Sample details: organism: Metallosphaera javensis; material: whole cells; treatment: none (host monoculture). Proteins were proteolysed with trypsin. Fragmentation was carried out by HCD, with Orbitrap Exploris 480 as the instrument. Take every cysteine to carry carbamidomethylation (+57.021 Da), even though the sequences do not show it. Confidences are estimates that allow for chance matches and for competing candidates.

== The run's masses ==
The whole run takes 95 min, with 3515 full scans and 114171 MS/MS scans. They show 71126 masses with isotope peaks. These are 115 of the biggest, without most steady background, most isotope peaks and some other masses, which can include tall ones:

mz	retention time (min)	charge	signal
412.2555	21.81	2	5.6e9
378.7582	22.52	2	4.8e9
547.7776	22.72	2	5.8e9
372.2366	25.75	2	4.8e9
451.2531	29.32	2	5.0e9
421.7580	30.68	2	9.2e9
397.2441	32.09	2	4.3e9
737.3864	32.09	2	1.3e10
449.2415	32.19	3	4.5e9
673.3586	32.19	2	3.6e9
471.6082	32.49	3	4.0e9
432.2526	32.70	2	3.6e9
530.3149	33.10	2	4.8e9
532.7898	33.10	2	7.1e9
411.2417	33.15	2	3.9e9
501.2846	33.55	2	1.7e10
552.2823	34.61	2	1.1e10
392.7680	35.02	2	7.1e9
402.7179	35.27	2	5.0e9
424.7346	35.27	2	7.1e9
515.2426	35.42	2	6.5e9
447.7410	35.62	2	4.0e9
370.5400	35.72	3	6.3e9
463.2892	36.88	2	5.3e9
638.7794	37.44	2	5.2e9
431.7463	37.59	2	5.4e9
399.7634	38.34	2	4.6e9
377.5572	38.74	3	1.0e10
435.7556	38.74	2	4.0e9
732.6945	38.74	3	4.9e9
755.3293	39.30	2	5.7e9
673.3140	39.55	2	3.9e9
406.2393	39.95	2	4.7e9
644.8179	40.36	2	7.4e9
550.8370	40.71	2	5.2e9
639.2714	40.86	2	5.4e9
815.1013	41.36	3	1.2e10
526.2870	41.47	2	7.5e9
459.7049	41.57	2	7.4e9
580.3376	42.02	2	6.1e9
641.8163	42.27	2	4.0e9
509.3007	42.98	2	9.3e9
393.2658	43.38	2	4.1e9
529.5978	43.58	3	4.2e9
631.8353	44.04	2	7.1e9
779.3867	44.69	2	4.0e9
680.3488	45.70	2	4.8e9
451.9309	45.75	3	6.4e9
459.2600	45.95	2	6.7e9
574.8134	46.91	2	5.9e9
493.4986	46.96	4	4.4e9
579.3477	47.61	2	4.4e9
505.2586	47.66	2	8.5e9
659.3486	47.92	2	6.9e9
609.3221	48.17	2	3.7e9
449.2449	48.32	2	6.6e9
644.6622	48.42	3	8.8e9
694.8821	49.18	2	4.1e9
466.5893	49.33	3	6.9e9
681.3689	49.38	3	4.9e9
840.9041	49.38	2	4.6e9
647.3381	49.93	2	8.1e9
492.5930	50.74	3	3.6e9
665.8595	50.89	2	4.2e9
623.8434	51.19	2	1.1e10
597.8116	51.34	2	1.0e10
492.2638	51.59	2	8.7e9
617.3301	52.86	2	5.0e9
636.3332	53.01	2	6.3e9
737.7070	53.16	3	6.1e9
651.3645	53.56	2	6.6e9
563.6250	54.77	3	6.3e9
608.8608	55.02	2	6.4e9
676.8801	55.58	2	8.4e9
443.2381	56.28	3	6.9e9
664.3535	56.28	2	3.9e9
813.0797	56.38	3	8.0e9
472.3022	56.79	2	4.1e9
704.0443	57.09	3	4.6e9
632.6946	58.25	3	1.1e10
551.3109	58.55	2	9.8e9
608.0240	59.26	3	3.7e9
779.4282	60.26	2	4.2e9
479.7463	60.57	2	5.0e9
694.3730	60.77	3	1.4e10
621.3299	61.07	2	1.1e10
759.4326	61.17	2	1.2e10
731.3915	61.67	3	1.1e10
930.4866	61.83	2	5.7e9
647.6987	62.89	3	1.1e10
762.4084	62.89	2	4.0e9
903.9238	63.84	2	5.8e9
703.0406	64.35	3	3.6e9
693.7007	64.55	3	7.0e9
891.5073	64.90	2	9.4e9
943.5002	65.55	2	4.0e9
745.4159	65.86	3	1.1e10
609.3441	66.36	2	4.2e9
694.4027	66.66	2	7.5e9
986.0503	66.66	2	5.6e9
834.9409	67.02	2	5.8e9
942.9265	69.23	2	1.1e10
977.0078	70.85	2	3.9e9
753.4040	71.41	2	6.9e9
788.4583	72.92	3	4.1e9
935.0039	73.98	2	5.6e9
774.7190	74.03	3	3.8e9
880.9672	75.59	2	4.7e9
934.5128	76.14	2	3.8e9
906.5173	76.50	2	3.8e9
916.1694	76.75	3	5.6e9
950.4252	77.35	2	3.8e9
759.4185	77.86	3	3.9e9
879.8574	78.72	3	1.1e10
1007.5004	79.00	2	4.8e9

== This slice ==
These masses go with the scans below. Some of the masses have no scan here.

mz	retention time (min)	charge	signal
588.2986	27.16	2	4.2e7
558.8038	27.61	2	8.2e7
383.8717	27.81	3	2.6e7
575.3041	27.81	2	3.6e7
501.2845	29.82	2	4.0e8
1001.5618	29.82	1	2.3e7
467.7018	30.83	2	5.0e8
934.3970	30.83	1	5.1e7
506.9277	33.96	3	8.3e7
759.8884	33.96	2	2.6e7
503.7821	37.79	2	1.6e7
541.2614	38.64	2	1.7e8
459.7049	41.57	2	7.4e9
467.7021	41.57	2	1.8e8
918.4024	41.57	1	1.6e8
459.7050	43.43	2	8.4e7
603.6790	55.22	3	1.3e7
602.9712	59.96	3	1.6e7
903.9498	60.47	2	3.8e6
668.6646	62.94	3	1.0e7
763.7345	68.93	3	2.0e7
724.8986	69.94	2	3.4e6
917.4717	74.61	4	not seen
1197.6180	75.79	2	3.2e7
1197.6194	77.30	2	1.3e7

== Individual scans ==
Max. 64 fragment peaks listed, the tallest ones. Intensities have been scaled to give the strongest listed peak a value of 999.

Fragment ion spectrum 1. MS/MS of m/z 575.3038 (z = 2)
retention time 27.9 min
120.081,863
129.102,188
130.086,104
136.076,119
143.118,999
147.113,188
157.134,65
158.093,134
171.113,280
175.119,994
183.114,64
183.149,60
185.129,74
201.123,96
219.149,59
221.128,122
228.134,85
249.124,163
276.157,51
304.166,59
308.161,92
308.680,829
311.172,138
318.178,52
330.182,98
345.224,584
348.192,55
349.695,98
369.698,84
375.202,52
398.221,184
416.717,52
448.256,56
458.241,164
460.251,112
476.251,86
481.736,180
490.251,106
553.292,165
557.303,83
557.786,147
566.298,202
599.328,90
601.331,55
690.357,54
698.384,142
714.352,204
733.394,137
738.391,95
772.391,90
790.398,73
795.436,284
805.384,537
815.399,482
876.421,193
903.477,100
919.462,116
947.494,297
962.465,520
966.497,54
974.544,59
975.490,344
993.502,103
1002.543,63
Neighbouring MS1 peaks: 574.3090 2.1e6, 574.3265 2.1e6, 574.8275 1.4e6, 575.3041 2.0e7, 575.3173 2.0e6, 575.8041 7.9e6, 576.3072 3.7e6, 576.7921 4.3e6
Fragment matches:
143.12,a2
175.12,y1
120.08,immonium F
308.68,y5^2+
345.22,y3
805.38,b7
962.47,y8-NH3
815.40,y7-NH3
975.49,b9
947.49,a9
171.11,b2
714.35,y6-NH3
566.30,precursor-H2O^2+
876.42,b8
481.74,y8-NH3^2+
249.12,int FT
158.09,y1-NH3
221.13,int FT-CO
460.25,y4
490.25,y8^2+
599.33,y5-NH3
690.36,b6
318.18,b3
416.72,y7^2+
Likeliest peptide: GIFTDRDAVR
Confidence: 99%

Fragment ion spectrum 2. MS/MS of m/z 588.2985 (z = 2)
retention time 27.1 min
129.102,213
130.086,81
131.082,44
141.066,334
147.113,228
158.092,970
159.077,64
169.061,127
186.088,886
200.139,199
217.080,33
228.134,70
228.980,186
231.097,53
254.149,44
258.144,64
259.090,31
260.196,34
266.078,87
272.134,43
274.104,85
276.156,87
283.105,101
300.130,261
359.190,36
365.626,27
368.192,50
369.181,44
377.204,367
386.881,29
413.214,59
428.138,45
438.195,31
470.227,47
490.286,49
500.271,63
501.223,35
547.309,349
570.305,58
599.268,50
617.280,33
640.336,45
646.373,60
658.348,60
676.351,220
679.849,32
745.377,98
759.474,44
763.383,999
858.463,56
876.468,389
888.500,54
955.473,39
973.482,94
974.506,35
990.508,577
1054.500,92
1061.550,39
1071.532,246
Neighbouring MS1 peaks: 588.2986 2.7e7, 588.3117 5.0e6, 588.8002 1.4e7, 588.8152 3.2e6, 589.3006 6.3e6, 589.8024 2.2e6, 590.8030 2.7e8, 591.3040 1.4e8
Fragment matches:
763.38,y7
158.09,a2
186.09,b2
990.51,y9
876.47,y8
377.20,y3
547.31,y5
300.13,b3
147.11,y1
676.35,y6
129.10,y1-H2O
200.14,int NL-CO
169.06,b2-NH3
283.11,b3-NH3
745.38,y7-H2O
973.48,y9-NH3
276.16,y2
274.10,int SEG
130.09,y1-NH3
228.13,int NL
258.14,y2-H2O
413.21,b4
858.46,y8-H2O
231.10,int TE
490.29,y4
272.13,a3
1061.55,y10
359.19,y3-H2O
217.08,int SE
Likeliest peptide: NANLSEGLTEK
Confidence: 99%

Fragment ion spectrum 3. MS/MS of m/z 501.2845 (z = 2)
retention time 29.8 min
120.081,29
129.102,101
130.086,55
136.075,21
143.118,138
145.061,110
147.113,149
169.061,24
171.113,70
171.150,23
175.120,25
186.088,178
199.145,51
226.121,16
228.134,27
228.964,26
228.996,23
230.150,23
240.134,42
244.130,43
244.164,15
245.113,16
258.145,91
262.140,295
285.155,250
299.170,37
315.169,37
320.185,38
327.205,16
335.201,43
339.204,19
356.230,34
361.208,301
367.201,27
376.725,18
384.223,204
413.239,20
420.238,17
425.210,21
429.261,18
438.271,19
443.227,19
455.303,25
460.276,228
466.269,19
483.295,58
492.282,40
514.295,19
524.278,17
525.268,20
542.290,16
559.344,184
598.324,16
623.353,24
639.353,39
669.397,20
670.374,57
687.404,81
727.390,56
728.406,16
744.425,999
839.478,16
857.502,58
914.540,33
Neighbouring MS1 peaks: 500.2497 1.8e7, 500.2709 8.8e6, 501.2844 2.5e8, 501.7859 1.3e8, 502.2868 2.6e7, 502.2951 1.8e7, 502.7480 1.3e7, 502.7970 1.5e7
Fragment matches:
744.43,y7
361.21,y3
262.14,y2
285.16,int GQV
460.28,y4
384.22,int GQVV
559.34,y5
186.09,int GQ
147.11,y1
143.12,int GI-CO
145.06,b2
129.10,y1-H2O
258.15,b3
687.40,y6
171.11,int GI
857.50,y8
670.37,y6-NH3
130.09,y1-NH3
199.15,int VV
244.13,y2-H2O
335.20,y6-H2O^2+
240.13,b3-H2O
492.28,precursor-H2O^2+
315.17,b4
299.17,int IGQ
228.13,int QV
623.35,b7-H2O
171.15,int VV-CO
230.15,a3
425.21,b5-H2O
669.40,y6-H2O
525.27,b6-NH3
413.24,int VVVD
443.23,b5
514.30,a6
429.26,y8^2+
524.28,b6-H2O
542.29,b6
327.21,int QVV
245.11,y2-NH3
Likeliest peptide: SGIGQVVVDK
Confidence: 99%

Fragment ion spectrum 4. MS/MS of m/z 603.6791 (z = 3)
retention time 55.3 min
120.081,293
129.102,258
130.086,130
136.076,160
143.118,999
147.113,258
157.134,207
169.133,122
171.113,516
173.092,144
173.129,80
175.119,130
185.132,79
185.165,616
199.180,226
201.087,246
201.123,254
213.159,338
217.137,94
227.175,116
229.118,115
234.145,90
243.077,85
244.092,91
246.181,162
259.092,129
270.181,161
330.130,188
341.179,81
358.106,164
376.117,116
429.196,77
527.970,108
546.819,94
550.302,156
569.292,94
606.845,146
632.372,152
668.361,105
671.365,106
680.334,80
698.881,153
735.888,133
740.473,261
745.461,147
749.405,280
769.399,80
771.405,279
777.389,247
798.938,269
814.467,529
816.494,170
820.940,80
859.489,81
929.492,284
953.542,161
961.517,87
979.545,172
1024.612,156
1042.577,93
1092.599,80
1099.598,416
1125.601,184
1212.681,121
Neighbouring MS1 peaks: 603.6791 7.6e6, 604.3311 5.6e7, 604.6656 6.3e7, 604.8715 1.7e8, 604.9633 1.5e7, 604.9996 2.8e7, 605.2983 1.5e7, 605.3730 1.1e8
Fragment matches:
185.17,a2
213.16,b2
749.41,y15^2+
798.94,y16^2+
1125.60,y11
816.49,y8
698.88,y14^2+
632.37,y6
745.46,y7
175.12,y1
Likeliest peptide: IVVTGTLGDHAIAVLSSR
Confidence: 99%

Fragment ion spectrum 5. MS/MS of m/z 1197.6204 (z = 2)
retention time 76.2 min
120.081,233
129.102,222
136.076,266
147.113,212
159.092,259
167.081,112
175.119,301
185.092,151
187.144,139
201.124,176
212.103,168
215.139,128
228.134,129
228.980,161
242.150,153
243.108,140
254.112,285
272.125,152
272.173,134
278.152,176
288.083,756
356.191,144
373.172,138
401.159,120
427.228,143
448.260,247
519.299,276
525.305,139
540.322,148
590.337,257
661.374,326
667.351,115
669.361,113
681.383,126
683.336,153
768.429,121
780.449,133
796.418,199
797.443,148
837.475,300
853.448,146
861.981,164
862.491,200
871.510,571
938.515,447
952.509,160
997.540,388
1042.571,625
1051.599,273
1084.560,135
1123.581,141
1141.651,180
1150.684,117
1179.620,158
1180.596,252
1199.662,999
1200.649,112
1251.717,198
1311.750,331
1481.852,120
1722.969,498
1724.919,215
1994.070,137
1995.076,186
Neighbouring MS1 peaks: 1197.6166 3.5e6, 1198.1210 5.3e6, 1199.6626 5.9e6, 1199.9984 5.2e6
Fragment matches:
288.08,b3
1042.57,y11
871.51,y9
1722.97,y19
997.54,y22^2+
1311.75,y14
661.37,y7
254.11,int PSS-H2O
519.30,y5
590.34,y6
448.26,y4
129.10,y1-H2O
147.11,y1
1995.08,y22 iso1
1141.65,y12
278.15,y2
861.98,y19^2+
242.15,int AGL
272.13,int PSS
525.31,int PSGGLL
373.17,a4
1994.07,y22
228.13,int GGL
1481.85,y16
401.16,b4
Likeliest peptide: DGDIPSSPSGGLLGVGNPIAAAGLMK
Confidence: 99%

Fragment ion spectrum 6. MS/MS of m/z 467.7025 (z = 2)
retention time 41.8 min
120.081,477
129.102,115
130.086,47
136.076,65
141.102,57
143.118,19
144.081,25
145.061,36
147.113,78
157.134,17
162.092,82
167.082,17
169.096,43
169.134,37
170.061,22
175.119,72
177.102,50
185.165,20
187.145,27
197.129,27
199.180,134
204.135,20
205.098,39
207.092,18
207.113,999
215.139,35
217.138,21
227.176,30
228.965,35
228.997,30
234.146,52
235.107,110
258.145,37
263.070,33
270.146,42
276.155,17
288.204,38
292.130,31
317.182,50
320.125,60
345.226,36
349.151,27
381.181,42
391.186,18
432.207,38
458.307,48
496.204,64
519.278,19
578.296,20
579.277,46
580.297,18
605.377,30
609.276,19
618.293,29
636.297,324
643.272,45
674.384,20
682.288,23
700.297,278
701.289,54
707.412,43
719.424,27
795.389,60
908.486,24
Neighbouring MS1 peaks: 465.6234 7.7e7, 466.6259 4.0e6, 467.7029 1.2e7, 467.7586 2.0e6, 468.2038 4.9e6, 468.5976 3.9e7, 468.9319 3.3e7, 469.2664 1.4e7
Fragment matches:
207.11,a2
120.08,immonium F
636.30,y6-CH4SO
700.30,y6
129.10,y1-H2O
235.11,b2
147.11,y1
496.20,y4
320.13,int GFD
234.15,y2
177.10,int FG-CO
317.18,y3-CH4SO
130.09,y1-NH3
579.28,y5-CH4SO
643.27,y5
381.18,y3
205.10,int FG
432.21,y4-CH4SO
263.07,int DM(ox)
292.13,b3
682.29,y6-H2O
Likeliest peptide: SFGFDM(ox)SK
Confidence: 99%

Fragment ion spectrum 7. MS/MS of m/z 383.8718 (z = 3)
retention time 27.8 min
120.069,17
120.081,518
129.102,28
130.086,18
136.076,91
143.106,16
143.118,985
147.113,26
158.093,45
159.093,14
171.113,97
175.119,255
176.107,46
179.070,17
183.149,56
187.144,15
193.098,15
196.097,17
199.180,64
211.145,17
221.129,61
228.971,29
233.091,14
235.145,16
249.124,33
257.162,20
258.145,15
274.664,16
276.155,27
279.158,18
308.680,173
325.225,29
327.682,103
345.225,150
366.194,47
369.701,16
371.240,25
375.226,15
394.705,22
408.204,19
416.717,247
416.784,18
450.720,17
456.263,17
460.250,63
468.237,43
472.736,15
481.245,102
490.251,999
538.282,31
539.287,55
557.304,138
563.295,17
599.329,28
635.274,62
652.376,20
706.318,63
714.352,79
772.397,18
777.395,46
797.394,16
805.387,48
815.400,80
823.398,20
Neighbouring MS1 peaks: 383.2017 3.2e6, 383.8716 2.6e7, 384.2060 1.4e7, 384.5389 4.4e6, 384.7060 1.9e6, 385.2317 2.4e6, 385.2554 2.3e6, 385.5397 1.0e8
The same neutral mass as scan 1, at another charge and at about the same time. The peaks in common include scan 1's b2, b7, y1, y3, y4, y5^2+, y7^2+ and y8^2+.
Fragment matches:
490.25,y8^2+
143.12,a2
120.08,immonium F
175.12,y1
416.72,y7^2+
308.68,y5^2+
345.23,y3
481.25,y8-H2O^2+
171.11,b2
815.40,y7-NH3
714.35,y6-NH3
460.25,y4
221.13,int FT-CO
805.39,b7
366.19,y6^2+
777.40,a7
158.09,y1-NH3
249.12,int FT
538.28,y9-NH3^2+
599.33,y5-NH3
257.16,y2-NH3
408.20,y7-NH3^2+
Likeliest peptide: GIFTDRDAVR
Confidence: 99%

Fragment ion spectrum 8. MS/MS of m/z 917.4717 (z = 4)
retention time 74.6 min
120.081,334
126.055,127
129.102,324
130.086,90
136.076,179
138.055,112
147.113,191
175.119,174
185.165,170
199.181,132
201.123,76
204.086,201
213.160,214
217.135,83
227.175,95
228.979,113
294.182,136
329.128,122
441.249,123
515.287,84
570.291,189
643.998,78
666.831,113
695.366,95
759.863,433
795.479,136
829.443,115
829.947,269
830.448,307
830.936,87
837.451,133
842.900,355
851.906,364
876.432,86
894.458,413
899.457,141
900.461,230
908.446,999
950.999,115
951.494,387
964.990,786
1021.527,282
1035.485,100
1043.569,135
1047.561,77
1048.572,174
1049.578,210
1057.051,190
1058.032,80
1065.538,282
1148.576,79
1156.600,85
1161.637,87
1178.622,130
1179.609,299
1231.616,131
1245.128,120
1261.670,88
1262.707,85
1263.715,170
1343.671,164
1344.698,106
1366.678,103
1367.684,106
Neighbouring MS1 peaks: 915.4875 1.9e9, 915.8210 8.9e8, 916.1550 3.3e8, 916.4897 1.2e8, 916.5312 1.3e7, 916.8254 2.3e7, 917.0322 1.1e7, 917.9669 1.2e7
Fragment matches:
908.45,b16^2+
964.99,b17^2+
759.86,b13^2+
951.49,y9
851.91,b15^2+
842.90,b15-H2O^2+
120.08,immonium F
129.10,y1-H2O
1179.61,b22^2+
1065.54,y10
1021.53,b18^2+
147.11,y1
1057.05,b19^2+
570.29,y4
136.08,immonium Y
294.18,y2
837.45,y7
199.18,int II-CO
1178.62,y11
441.25,y3
1245.13,b23^2+
666.83,b11^2+
1367.68,y13 iso1
1366.68,y13
227.18,int II
130.09,y1-NH3
201.12,int SI
Likeliest peptide: RIEGYREDIAEGEPSIILATSGMLNGGPAVEFFK
Confidence: 99%

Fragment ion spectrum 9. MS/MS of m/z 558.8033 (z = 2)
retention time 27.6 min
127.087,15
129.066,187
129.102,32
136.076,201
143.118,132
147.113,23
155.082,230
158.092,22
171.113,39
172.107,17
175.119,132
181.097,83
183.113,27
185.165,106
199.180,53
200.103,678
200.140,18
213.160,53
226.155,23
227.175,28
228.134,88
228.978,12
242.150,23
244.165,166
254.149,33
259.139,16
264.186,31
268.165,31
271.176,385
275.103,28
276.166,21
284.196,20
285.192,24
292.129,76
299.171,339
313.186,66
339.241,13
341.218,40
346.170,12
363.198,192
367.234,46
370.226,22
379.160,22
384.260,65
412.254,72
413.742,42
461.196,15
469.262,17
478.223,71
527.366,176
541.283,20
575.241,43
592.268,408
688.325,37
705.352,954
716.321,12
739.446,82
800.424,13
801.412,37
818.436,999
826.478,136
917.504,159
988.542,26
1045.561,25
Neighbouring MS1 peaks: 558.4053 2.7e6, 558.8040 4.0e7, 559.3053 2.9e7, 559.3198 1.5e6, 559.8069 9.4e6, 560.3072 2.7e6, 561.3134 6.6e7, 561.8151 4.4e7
Fragment matches: no ion series assigned
Likeliest peptide: no reliable match

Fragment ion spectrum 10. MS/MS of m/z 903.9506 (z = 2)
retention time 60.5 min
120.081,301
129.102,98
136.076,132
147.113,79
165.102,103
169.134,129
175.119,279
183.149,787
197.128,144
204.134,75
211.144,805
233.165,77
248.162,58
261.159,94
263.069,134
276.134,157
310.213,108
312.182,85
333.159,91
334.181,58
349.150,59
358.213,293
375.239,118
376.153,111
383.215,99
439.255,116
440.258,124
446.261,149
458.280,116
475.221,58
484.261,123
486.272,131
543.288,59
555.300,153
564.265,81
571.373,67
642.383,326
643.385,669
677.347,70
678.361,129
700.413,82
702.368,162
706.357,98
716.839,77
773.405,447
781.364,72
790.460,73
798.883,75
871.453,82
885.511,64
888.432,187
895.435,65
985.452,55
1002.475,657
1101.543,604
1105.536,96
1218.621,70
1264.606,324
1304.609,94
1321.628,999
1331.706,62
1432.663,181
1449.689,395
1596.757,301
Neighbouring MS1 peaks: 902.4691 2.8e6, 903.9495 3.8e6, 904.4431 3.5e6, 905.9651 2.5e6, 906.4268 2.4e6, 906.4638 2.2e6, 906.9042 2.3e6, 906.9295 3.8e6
Fragment matches:
1321.63,y12
211.14,b2
183.15,a2
1002.48,y9
1101.54,y10
773.41,y7
1449.69,y13
1264.61,y11
1596.76,y14
120.08,immonium F
358.21,b3
175.12,y1
888.43,y8
1432.66,y13-NH3
702.37,y6
276.13,int FQ
555.30,y5
136.08,immonium Y
486.27,b4
678.36,a6
484.26,y4
383.22,y3
706.36,b6
1105.54,b10
1304.61,y12-NH3
261.16,int LF
312.18,y2
716.84,y13-NH3^2+
233.17,int LF-CO
798.88,y14^2+
895.44,precursor-NH3^2+
349.15,int QGY
543.29,b5
985.45,y9-NH3
Likeliest peptide: PLFQGYVNDAFATAHR
Confidence: 99%

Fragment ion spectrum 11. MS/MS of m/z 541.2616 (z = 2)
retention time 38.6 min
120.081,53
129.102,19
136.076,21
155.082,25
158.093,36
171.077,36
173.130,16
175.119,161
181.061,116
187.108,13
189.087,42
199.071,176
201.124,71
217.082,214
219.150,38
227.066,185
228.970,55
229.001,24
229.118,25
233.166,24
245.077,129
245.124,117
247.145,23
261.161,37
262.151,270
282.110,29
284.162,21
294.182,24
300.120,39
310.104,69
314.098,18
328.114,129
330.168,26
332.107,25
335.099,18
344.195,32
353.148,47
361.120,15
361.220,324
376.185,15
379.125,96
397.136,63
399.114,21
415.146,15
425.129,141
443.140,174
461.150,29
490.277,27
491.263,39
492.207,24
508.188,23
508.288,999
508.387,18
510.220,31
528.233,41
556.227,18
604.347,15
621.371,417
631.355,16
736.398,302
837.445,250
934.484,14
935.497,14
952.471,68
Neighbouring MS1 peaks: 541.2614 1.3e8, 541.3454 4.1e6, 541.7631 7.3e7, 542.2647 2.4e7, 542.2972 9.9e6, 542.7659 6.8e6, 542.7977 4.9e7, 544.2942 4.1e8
Fragment matches:
508.29,y4
621.37,y5
361.22,y3
736.40,y6
262.15,y2
837.45,y7
217.08,a2
227.07,b2-H2O
443.14,b4-H2O
175.12,y1
245.08,b2
328.11,b3-H2O
245.12,y2-NH3
201.12,int DI-CO
952.47,y8
120.08,immonium F
491.26,y4-NH3
219.15,int FV-CO
261.16,int IF
158.09,y1-NH3
344.20,y3-NH3
461.15,b4
490.28,y4-H2O
330.17,int TDI
229.12,int DI
332.11,int DTD
233.17,int IF-CO
247.15,int FV
556.23,b5-H2O
314.10,int DTD-H2O
376.19,int DIF
604.35,y5-NH3
187.11,int VS
Likeliest peptide: EDTDIFVSR
Confidence: 99%

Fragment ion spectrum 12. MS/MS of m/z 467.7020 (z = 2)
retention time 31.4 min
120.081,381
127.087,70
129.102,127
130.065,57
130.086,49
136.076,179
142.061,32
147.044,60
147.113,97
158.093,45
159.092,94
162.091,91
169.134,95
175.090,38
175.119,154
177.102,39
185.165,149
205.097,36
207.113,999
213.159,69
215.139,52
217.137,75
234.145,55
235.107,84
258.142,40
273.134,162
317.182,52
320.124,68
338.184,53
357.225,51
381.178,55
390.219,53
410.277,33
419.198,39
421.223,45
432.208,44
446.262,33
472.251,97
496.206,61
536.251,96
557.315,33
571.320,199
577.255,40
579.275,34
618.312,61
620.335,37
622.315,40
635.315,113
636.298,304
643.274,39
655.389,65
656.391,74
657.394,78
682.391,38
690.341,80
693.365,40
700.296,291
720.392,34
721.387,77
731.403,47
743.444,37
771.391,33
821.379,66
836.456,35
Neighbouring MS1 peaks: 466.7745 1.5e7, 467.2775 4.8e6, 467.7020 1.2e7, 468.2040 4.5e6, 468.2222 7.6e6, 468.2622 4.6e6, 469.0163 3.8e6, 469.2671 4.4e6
The same precursor as scan 6, but 10 min earlier. The peaks in common include scan 6's b2, y1, y2, y3, y4, y5 and y6.
Fragment matches:
207.11,a2
120.08,immonium F
636.30,y6-CH4SO
700.30,y6
129.10,y1-H2O
147.11,y1
235.11,b2
320.12,int GFD
496.21,y4
234.15,y2
381.18,y3
317.18,y3-CH4SO
130.09,y1-NH3
432.21,y4-CH4SO
643.27,y5
579.28,y5-CH4SO
Likeliest peptide: SFGFDM(ox)SK
Confidence: 99%

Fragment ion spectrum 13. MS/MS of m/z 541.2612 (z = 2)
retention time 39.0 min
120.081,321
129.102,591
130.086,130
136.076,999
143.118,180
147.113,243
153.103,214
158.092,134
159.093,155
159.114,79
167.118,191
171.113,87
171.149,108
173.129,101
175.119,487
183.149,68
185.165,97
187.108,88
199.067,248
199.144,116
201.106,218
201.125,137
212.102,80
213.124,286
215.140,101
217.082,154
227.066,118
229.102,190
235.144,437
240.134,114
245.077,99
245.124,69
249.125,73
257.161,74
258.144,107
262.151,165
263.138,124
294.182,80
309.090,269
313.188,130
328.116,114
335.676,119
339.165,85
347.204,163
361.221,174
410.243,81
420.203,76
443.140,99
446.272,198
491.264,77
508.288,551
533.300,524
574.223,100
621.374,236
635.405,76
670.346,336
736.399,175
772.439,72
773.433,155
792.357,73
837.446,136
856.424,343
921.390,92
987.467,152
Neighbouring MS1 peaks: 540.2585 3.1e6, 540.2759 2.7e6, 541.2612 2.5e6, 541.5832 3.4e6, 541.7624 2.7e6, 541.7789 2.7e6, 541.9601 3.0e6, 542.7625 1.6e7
The same precursor as scan 11 and at about the same time. The peaks in common include that scan's b2, y1, y2, y3, y4, y5, y6 and y7.
Fragment matches:
508.29,y4
175.12,y1
120.08,immonium F
621.37,y5
736.40,y6
361.22,y3
262.15,y2
217.08,a2
837.45,y7
158.09,y1-NH3
227.07,b2-H2O
328.12,b3-H2O
245.08,b2
443.14,b4-H2O
491.26,y4-NH3
245.12,y2-NH3
Likeliest peptide: EDTDIFVSR
Confidence: 99%

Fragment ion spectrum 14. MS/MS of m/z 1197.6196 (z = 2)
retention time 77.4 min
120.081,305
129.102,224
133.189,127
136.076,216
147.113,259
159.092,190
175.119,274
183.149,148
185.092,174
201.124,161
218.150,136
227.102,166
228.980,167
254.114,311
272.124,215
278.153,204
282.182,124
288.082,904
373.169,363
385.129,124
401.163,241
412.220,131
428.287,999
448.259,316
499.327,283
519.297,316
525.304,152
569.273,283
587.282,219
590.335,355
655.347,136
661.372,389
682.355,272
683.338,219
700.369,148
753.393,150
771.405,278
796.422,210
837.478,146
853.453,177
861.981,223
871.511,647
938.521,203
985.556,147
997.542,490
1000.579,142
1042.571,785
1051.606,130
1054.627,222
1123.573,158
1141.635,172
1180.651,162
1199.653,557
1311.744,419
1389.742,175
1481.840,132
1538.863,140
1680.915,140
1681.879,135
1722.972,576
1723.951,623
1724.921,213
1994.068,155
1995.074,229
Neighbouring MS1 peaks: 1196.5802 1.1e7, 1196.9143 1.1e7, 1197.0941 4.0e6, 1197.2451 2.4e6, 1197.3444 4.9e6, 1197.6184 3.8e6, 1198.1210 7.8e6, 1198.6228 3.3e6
The same precursor as scan 5. The peaks in common include that scan's y11, y12, y14, y16, y19, y19^2+, y22 and y22^2+.
Fragment matches:
288.08,b3
1042.57,y11
871.51,y9
1722.97,y19
997.54,y22^2+
1311.74,y14
661.37,y7
373.17,a4
590.34,y6
448.26,y4
519.30,y5
254.11,int PSS-H2O
147.11,y1
401.16,b4
1995.07,y22 iso1
129.10,y1-H2O
861.98,y19^2+
272.12,int PSS
278.15,y2
853.45,y19-NH3^2+
185.09,int PS
1141.64,y12
1994.07,y22
525.30,int PSGGLL
985.56,y10
1538.86,y17
1481.84,y16
412.22,int PSGGL
282.18,int PIA
Likeliest peptide: DGDIPSSPSGGLLGVGNPIAAAGLMK
Confidence: 99%

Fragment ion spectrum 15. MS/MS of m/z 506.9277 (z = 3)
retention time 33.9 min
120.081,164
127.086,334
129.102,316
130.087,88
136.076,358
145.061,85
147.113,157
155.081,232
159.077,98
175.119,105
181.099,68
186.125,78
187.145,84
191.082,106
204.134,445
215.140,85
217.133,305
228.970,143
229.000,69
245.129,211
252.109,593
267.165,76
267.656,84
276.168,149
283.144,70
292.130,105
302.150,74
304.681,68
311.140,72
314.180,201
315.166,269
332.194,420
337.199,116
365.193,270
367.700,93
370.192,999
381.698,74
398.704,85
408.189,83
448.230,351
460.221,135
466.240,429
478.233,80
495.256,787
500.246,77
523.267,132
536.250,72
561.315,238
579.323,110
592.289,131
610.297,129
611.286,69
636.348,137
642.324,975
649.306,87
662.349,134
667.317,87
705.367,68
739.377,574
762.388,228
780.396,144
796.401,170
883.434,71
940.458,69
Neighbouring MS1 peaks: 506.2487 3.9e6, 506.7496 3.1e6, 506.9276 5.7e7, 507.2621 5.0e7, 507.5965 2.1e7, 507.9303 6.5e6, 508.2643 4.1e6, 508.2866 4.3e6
Fragment matches:
370.19,y6^2+
642.32,y5
495.26,y4
252.11,b3
739.38,y6
204.13,y2
466.24,b5
332.19,y3
136.08,immonium Y
448.23,b5-H2O
127.09,int GP-CO
129.10,y1-H2O
217.13,int PF-CO
365.19,b4
315.17,y3-NH3
561.32,b6-H2O
155.08,int GP
762.39,b9-H2O
245.13,int PF
314.18,y3-H2O
796.40,y7
120.08,immonium F
147.11,y1
780.40,b9
636.35,b7
337.20,a4
579.32,b6
292.13,int YQ
130.09,y1-NH3
398.70,y7^2+
215.14,int IT
145.06,int GS
187.15,int IT-CO
408.19,int PFY
478.23,y4-NH3
186.13,y2-H2O
381.70,b9-H2O^2+
302.15,int GPF
536.25,int PFYQ
311.14,int FY
883.43,y8
283.14,int FY-CO
940.46,y9
705.37,b8-H2O
Likeliest peptide: GGHITIGSGPFYQGK
Confidence: 99%

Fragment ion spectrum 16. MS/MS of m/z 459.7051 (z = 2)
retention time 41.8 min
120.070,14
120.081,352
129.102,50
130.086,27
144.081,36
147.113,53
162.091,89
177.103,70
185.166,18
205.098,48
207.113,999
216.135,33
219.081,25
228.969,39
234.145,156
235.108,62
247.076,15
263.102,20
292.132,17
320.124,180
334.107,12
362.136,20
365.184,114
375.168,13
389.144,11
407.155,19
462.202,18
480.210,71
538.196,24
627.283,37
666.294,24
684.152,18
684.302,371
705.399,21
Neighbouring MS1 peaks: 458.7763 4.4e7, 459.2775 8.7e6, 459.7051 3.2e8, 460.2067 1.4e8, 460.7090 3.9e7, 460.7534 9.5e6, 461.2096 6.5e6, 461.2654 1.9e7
Against scan 12, the neutral mass is about 15.99 Da lighter. Shared peaks include that scan's b2, y1 and y2. Shifted by that mass: scan 12's y3 to 365.18, y4 to 480.21, y5 to 627.28, y6 to 684.30.
Fragment matches:
207.11,a2
684.30,y6
120.08,immonium F
320.12,int GFD
234.15,y2
365.18,y3
480.21,y4
177.10,int FG-CO
235.11,b2
147.11,y1
129.10,y1-H2O
205.10,int FG
627.28,y5
216.14,y2-H2O
130.09,y1-NH3
219.08,int MS
666.29,y6-H2O
263.10,int FD
462.20,y4-H2O
292.13,b3
247.08,int DM
334.11,int DMS
Likeliest peptide: SFGFDMSK
Confidence: 99%

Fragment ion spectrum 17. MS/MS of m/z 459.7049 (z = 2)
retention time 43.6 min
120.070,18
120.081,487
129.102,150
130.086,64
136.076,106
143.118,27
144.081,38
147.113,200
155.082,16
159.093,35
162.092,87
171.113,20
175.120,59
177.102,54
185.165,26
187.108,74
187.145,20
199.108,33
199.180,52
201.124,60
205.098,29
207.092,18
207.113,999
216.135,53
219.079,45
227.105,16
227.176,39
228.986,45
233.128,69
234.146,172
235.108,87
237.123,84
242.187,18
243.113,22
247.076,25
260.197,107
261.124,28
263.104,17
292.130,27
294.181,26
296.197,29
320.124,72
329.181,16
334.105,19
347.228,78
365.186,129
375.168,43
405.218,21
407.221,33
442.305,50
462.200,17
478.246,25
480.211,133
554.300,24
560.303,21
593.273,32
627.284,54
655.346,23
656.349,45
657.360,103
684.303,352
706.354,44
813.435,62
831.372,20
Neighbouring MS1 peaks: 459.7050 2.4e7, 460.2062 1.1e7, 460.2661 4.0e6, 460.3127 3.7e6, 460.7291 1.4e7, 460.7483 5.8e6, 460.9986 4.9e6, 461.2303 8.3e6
The same precursor as scan 16, but 2 min later. The peaks in common include that scan's b2, b3, y1, y2, y3, y4, y5 and y6.
Fragment matches:
207.11,a2
120.08,immonium F
684.30,y6
147.11,y1
234.15,y2
129.10,y1-H2O
480.21,y4
365.19,y3
235.11,b2
320.12,int GFD
130.09,y1-NH3
627.28,y5
177.10,int FG-CO
216.14,y2-H2O
219.08,int MS
205.10,int FG
292.13,b3
247.08,int DM
831.37,y7
334.11,int DMS
263.10,int FD
462.20,y4-H2O
Likeliest peptide: SFGFDMSK
Confidence: 99%

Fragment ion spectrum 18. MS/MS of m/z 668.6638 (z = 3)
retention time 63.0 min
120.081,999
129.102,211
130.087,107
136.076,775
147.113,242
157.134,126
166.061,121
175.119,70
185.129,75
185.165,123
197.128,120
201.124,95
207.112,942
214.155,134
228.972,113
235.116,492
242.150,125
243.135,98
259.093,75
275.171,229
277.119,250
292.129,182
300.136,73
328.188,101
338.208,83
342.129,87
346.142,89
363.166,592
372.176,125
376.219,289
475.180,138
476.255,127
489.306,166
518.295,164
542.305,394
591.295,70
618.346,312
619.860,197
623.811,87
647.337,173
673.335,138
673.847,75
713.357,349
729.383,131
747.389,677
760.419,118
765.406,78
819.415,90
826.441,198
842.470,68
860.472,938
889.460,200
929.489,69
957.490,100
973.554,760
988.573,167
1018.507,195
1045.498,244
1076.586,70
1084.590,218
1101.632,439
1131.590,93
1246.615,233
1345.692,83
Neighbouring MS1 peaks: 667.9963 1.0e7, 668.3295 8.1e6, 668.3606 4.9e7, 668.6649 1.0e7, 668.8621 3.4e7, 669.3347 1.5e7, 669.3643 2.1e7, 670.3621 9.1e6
Fragment matches: no ion series assigned
Likeliest peptide: unidentified

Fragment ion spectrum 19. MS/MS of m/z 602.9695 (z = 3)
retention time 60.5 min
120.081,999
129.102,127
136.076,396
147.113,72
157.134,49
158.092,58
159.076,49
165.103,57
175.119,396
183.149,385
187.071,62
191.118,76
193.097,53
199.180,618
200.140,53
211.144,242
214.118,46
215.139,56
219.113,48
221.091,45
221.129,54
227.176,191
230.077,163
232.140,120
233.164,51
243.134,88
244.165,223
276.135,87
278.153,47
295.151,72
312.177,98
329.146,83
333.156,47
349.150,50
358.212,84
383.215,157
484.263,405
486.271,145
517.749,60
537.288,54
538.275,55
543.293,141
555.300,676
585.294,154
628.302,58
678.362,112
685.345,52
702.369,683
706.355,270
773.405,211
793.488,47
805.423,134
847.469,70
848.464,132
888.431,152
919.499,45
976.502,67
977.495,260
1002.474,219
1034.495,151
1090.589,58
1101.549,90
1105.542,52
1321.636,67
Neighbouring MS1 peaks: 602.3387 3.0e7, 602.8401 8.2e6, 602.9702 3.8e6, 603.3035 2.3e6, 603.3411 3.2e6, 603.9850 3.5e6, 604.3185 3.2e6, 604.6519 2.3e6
The same neutral mass as scan 10, at another charge and at about the same time. The peaks in common include scan 10's y4, y5, y6, y7, y8, y9, y10 and y12.
Fragment matches:
120.08,immonium F
702.37,y6
555.30,y5
484.26,y4
136.08,immonium Y
175.12,y1
183.15,a2
706.36,b6
211.14,b2
1002.47,y9
773.41,y7
230.08,int ND
383.22,y3
888.43,y8
1034.50,b9
486.27,b4
543.29,b5
805.42,b7
678.36,a6
312.18,y2
1101.55,y10
276.14,int FQ
358.21,b3
329.15,int VND
191.12,int AF-CO
295.15,y2-NH3
1321.64,y12
187.07,int DA
158.09,y1-NH3
538.28,y5-NH3
537.29,y5-H2O
193.10,int GY-CO
685.35,y6-NH3
349.15,int QGY
159.08,int DA-CO
219.11,int AF
333.16,int FQG
278.15,y5^2+
214.12,int VN
221.09,int GY
Likeliest peptide: PLFQGYVNDAFATAHR
Confidence: 99%

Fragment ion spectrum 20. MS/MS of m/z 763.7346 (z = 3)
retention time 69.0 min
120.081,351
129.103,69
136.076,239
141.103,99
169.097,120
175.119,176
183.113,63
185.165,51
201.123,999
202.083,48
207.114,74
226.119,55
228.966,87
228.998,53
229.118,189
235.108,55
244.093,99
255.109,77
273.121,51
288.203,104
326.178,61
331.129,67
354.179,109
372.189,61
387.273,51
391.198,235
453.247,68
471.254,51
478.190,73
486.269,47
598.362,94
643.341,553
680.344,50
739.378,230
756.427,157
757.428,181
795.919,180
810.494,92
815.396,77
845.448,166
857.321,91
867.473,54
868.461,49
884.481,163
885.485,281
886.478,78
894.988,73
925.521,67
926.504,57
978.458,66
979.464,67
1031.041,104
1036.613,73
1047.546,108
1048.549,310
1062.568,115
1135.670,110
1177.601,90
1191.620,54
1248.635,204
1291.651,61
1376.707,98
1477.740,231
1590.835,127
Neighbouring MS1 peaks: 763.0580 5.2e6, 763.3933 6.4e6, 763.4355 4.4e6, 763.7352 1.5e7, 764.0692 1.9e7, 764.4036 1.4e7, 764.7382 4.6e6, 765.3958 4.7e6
Fragment matches:
201.12,a2
120.08,immonium F
136.08,immonium Y
1477.74,y12
739.38,y12^2+
1248.64,y10
229.12,b2
795.92,y13^2+
175.12,y1
845.45,y14^2+
1590.84,y13
1062.57,y8
288.20,y2
1031.04,y19^2+
1376.71,y11
810.49,y6
886.48,y15-NH3^2+
894.99,y15^2+
925.52,y7
1191.62,y9
273.12,int GGGT
387.27,y3
680.34,y11-NH3^2+
Likeliest peptide: DLGGGTVVITQGEHDYFIVLR
Confidence: 99%

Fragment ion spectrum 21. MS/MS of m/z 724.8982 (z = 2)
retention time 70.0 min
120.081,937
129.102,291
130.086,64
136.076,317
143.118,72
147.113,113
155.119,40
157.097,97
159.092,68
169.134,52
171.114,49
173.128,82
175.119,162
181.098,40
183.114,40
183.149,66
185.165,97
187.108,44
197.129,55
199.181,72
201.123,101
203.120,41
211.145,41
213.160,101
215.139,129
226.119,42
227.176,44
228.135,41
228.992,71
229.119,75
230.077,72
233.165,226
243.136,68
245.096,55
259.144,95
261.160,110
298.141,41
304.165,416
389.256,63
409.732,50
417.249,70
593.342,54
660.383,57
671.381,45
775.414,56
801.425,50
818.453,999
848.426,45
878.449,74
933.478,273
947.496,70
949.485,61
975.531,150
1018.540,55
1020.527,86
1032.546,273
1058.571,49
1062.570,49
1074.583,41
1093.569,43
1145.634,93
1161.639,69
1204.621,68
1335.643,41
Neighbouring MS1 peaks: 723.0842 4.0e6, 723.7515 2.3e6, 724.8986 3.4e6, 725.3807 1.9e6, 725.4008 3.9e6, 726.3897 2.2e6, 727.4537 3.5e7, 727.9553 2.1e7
Fragment matches:
818.45,y7
120.08,immonium F
304.17,b3
129.10,a2
933.48,y8
1032.55,y9
233.17,int FI-CO
215.14,int TI
261.16,int FI
213.16,int IV
157.10,b2
185.17,int IV-CO
1145.63,y10
417.25,b4
389.26,a4
197.13,int TI-H2O
593.34,y5
409.73,y7^2+
801.43,y7-NH3
226.12,int PQ
Likeliest peptide: GVFIVDPQGTIRF
Confidence: 99%

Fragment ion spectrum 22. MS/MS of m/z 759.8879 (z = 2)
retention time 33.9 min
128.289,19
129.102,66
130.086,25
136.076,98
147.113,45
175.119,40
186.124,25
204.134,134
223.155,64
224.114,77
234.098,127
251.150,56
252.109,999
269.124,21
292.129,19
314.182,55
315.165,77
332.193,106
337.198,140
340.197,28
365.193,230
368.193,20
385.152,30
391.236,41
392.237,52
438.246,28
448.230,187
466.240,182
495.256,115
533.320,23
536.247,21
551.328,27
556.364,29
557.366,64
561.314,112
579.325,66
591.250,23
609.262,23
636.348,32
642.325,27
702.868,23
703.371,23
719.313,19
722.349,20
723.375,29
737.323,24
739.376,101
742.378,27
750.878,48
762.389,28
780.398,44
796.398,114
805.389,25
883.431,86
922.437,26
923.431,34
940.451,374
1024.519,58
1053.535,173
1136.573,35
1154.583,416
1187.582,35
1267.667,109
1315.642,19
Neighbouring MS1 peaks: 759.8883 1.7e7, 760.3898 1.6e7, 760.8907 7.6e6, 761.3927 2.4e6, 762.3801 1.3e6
The same neutral mass as scan 15, at another charge and at about the same time. The peaks in common include scan 15's y2, y3, y4, y5, y6, y7, y8 and y9.
Fragment matches:
252.11,b3
1154.58,y11
940.45,y9
365.19,b4
448.23,b5-H2O
466.24,b5
1053.54,y10
337.20,a4
204.13,y2
234.10,b3-H2O
495.26,y4
796.40,y7
561.31,b6-H2O
1267.67,y12
332.19,y3
739.38,y6
136.08,immonium Y
883.43,y8
315.17,y3-NH3
224.11,a3
129.10,y1-H2O
579.33,b6
223.16,int HI-CO
1024.52,b11
251.15,int HI
314.18,y3-H2O
750.88,precursor-H2O^2+
147.11,y1
780.40,b9
1187.58,b12
1136.57,y11-H2O
923.43,y9-NH3
636.35,b7
723.38,b8
762.39,b9-H2O
438.25,a5
642.33,y5
551.33,a6
922.44,y9-H2O
186.12,y2-H2O
130.09,y1-NH3
703.37,y13^2+ iso1
702.87,y13^2+
536.25,int PFYQ
722.35,y6-NH3
292.13,int YQ
1315.64,b13
Likeliest peptide: GGHITIGSGPFYQGK
Confidence: 99%

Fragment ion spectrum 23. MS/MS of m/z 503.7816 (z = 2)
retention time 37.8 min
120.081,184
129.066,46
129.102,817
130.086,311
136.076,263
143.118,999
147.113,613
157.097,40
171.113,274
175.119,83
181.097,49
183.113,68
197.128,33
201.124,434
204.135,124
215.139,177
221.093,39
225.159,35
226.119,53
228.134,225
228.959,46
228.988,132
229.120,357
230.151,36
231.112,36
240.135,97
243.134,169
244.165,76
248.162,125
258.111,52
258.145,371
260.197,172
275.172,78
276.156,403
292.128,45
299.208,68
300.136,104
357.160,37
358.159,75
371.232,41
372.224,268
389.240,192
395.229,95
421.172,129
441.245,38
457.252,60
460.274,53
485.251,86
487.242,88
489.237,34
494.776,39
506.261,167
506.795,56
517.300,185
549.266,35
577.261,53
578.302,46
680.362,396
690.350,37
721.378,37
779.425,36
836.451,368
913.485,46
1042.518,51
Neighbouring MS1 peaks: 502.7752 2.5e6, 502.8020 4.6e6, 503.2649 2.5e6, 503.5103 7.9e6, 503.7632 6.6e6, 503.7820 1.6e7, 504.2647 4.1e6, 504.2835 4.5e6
Fragment matches:
143.12,a2
129.10,y1-H2O
147.11,y1
680.36,y6
836.45,y8
130.09,y1-NH3
171.11,b2
136.08,immonium Y
228.13,b3
389.24,y3
517.30,y5
215.14,int EL-CO
260.20,y2
243.13,int EL
421.17,int YGAE
460.27,y4
258.11,int GAE
129.07,int GA
292.13,int YGA
371.23,y3-H2O
157.10,int GV
221.09,int YG
494.78,precursor-H2O^2+
779.43,y7
Likeliest peptide: GIGVYGAELK
Confidence: 99%

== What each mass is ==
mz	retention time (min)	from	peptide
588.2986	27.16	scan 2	NANLSEGLTEK
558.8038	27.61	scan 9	no label
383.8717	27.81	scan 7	GIFTDRDAVR
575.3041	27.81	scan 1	GIFTDRDAVR
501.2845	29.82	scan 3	SGIGQVVVDK
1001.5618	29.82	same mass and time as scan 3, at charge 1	SGIGQVVVDK
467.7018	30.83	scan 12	SFGFDM(ox)SK
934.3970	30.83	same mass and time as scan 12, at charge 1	SFGFDM(ox)SK
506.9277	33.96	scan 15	GGHITIGSGPFYQGK
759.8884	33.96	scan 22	GGHITIGSGPFYQGK
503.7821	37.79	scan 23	GIGVYGAELK
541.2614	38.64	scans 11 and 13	EDTDIFVSR
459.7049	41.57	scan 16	SFGFDMSK
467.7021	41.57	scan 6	SFGFDM(ox)SK
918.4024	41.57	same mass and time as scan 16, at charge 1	SFGFDMSK
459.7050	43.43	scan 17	SFGFDMSK
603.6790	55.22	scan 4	IVVTGTLGDHAIAVLSSR
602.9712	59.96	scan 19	PLFQGYVNDAFATAHR
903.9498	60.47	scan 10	PLFQGYVNDAFATAHR
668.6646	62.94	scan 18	no label
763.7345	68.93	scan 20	DLGGGTVVITQGEHDYFIVLR
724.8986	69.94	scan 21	GVFIVDPQGTIRF
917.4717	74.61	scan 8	RIEGYREDIAEGEPSIILATSGMLNGGPAVEFFK
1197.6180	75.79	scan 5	DGDIPSSPSGGLLGVGNPIAAAGLMK
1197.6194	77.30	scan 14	DGDIPSSPSGGLLGVGNPIAAAGLMK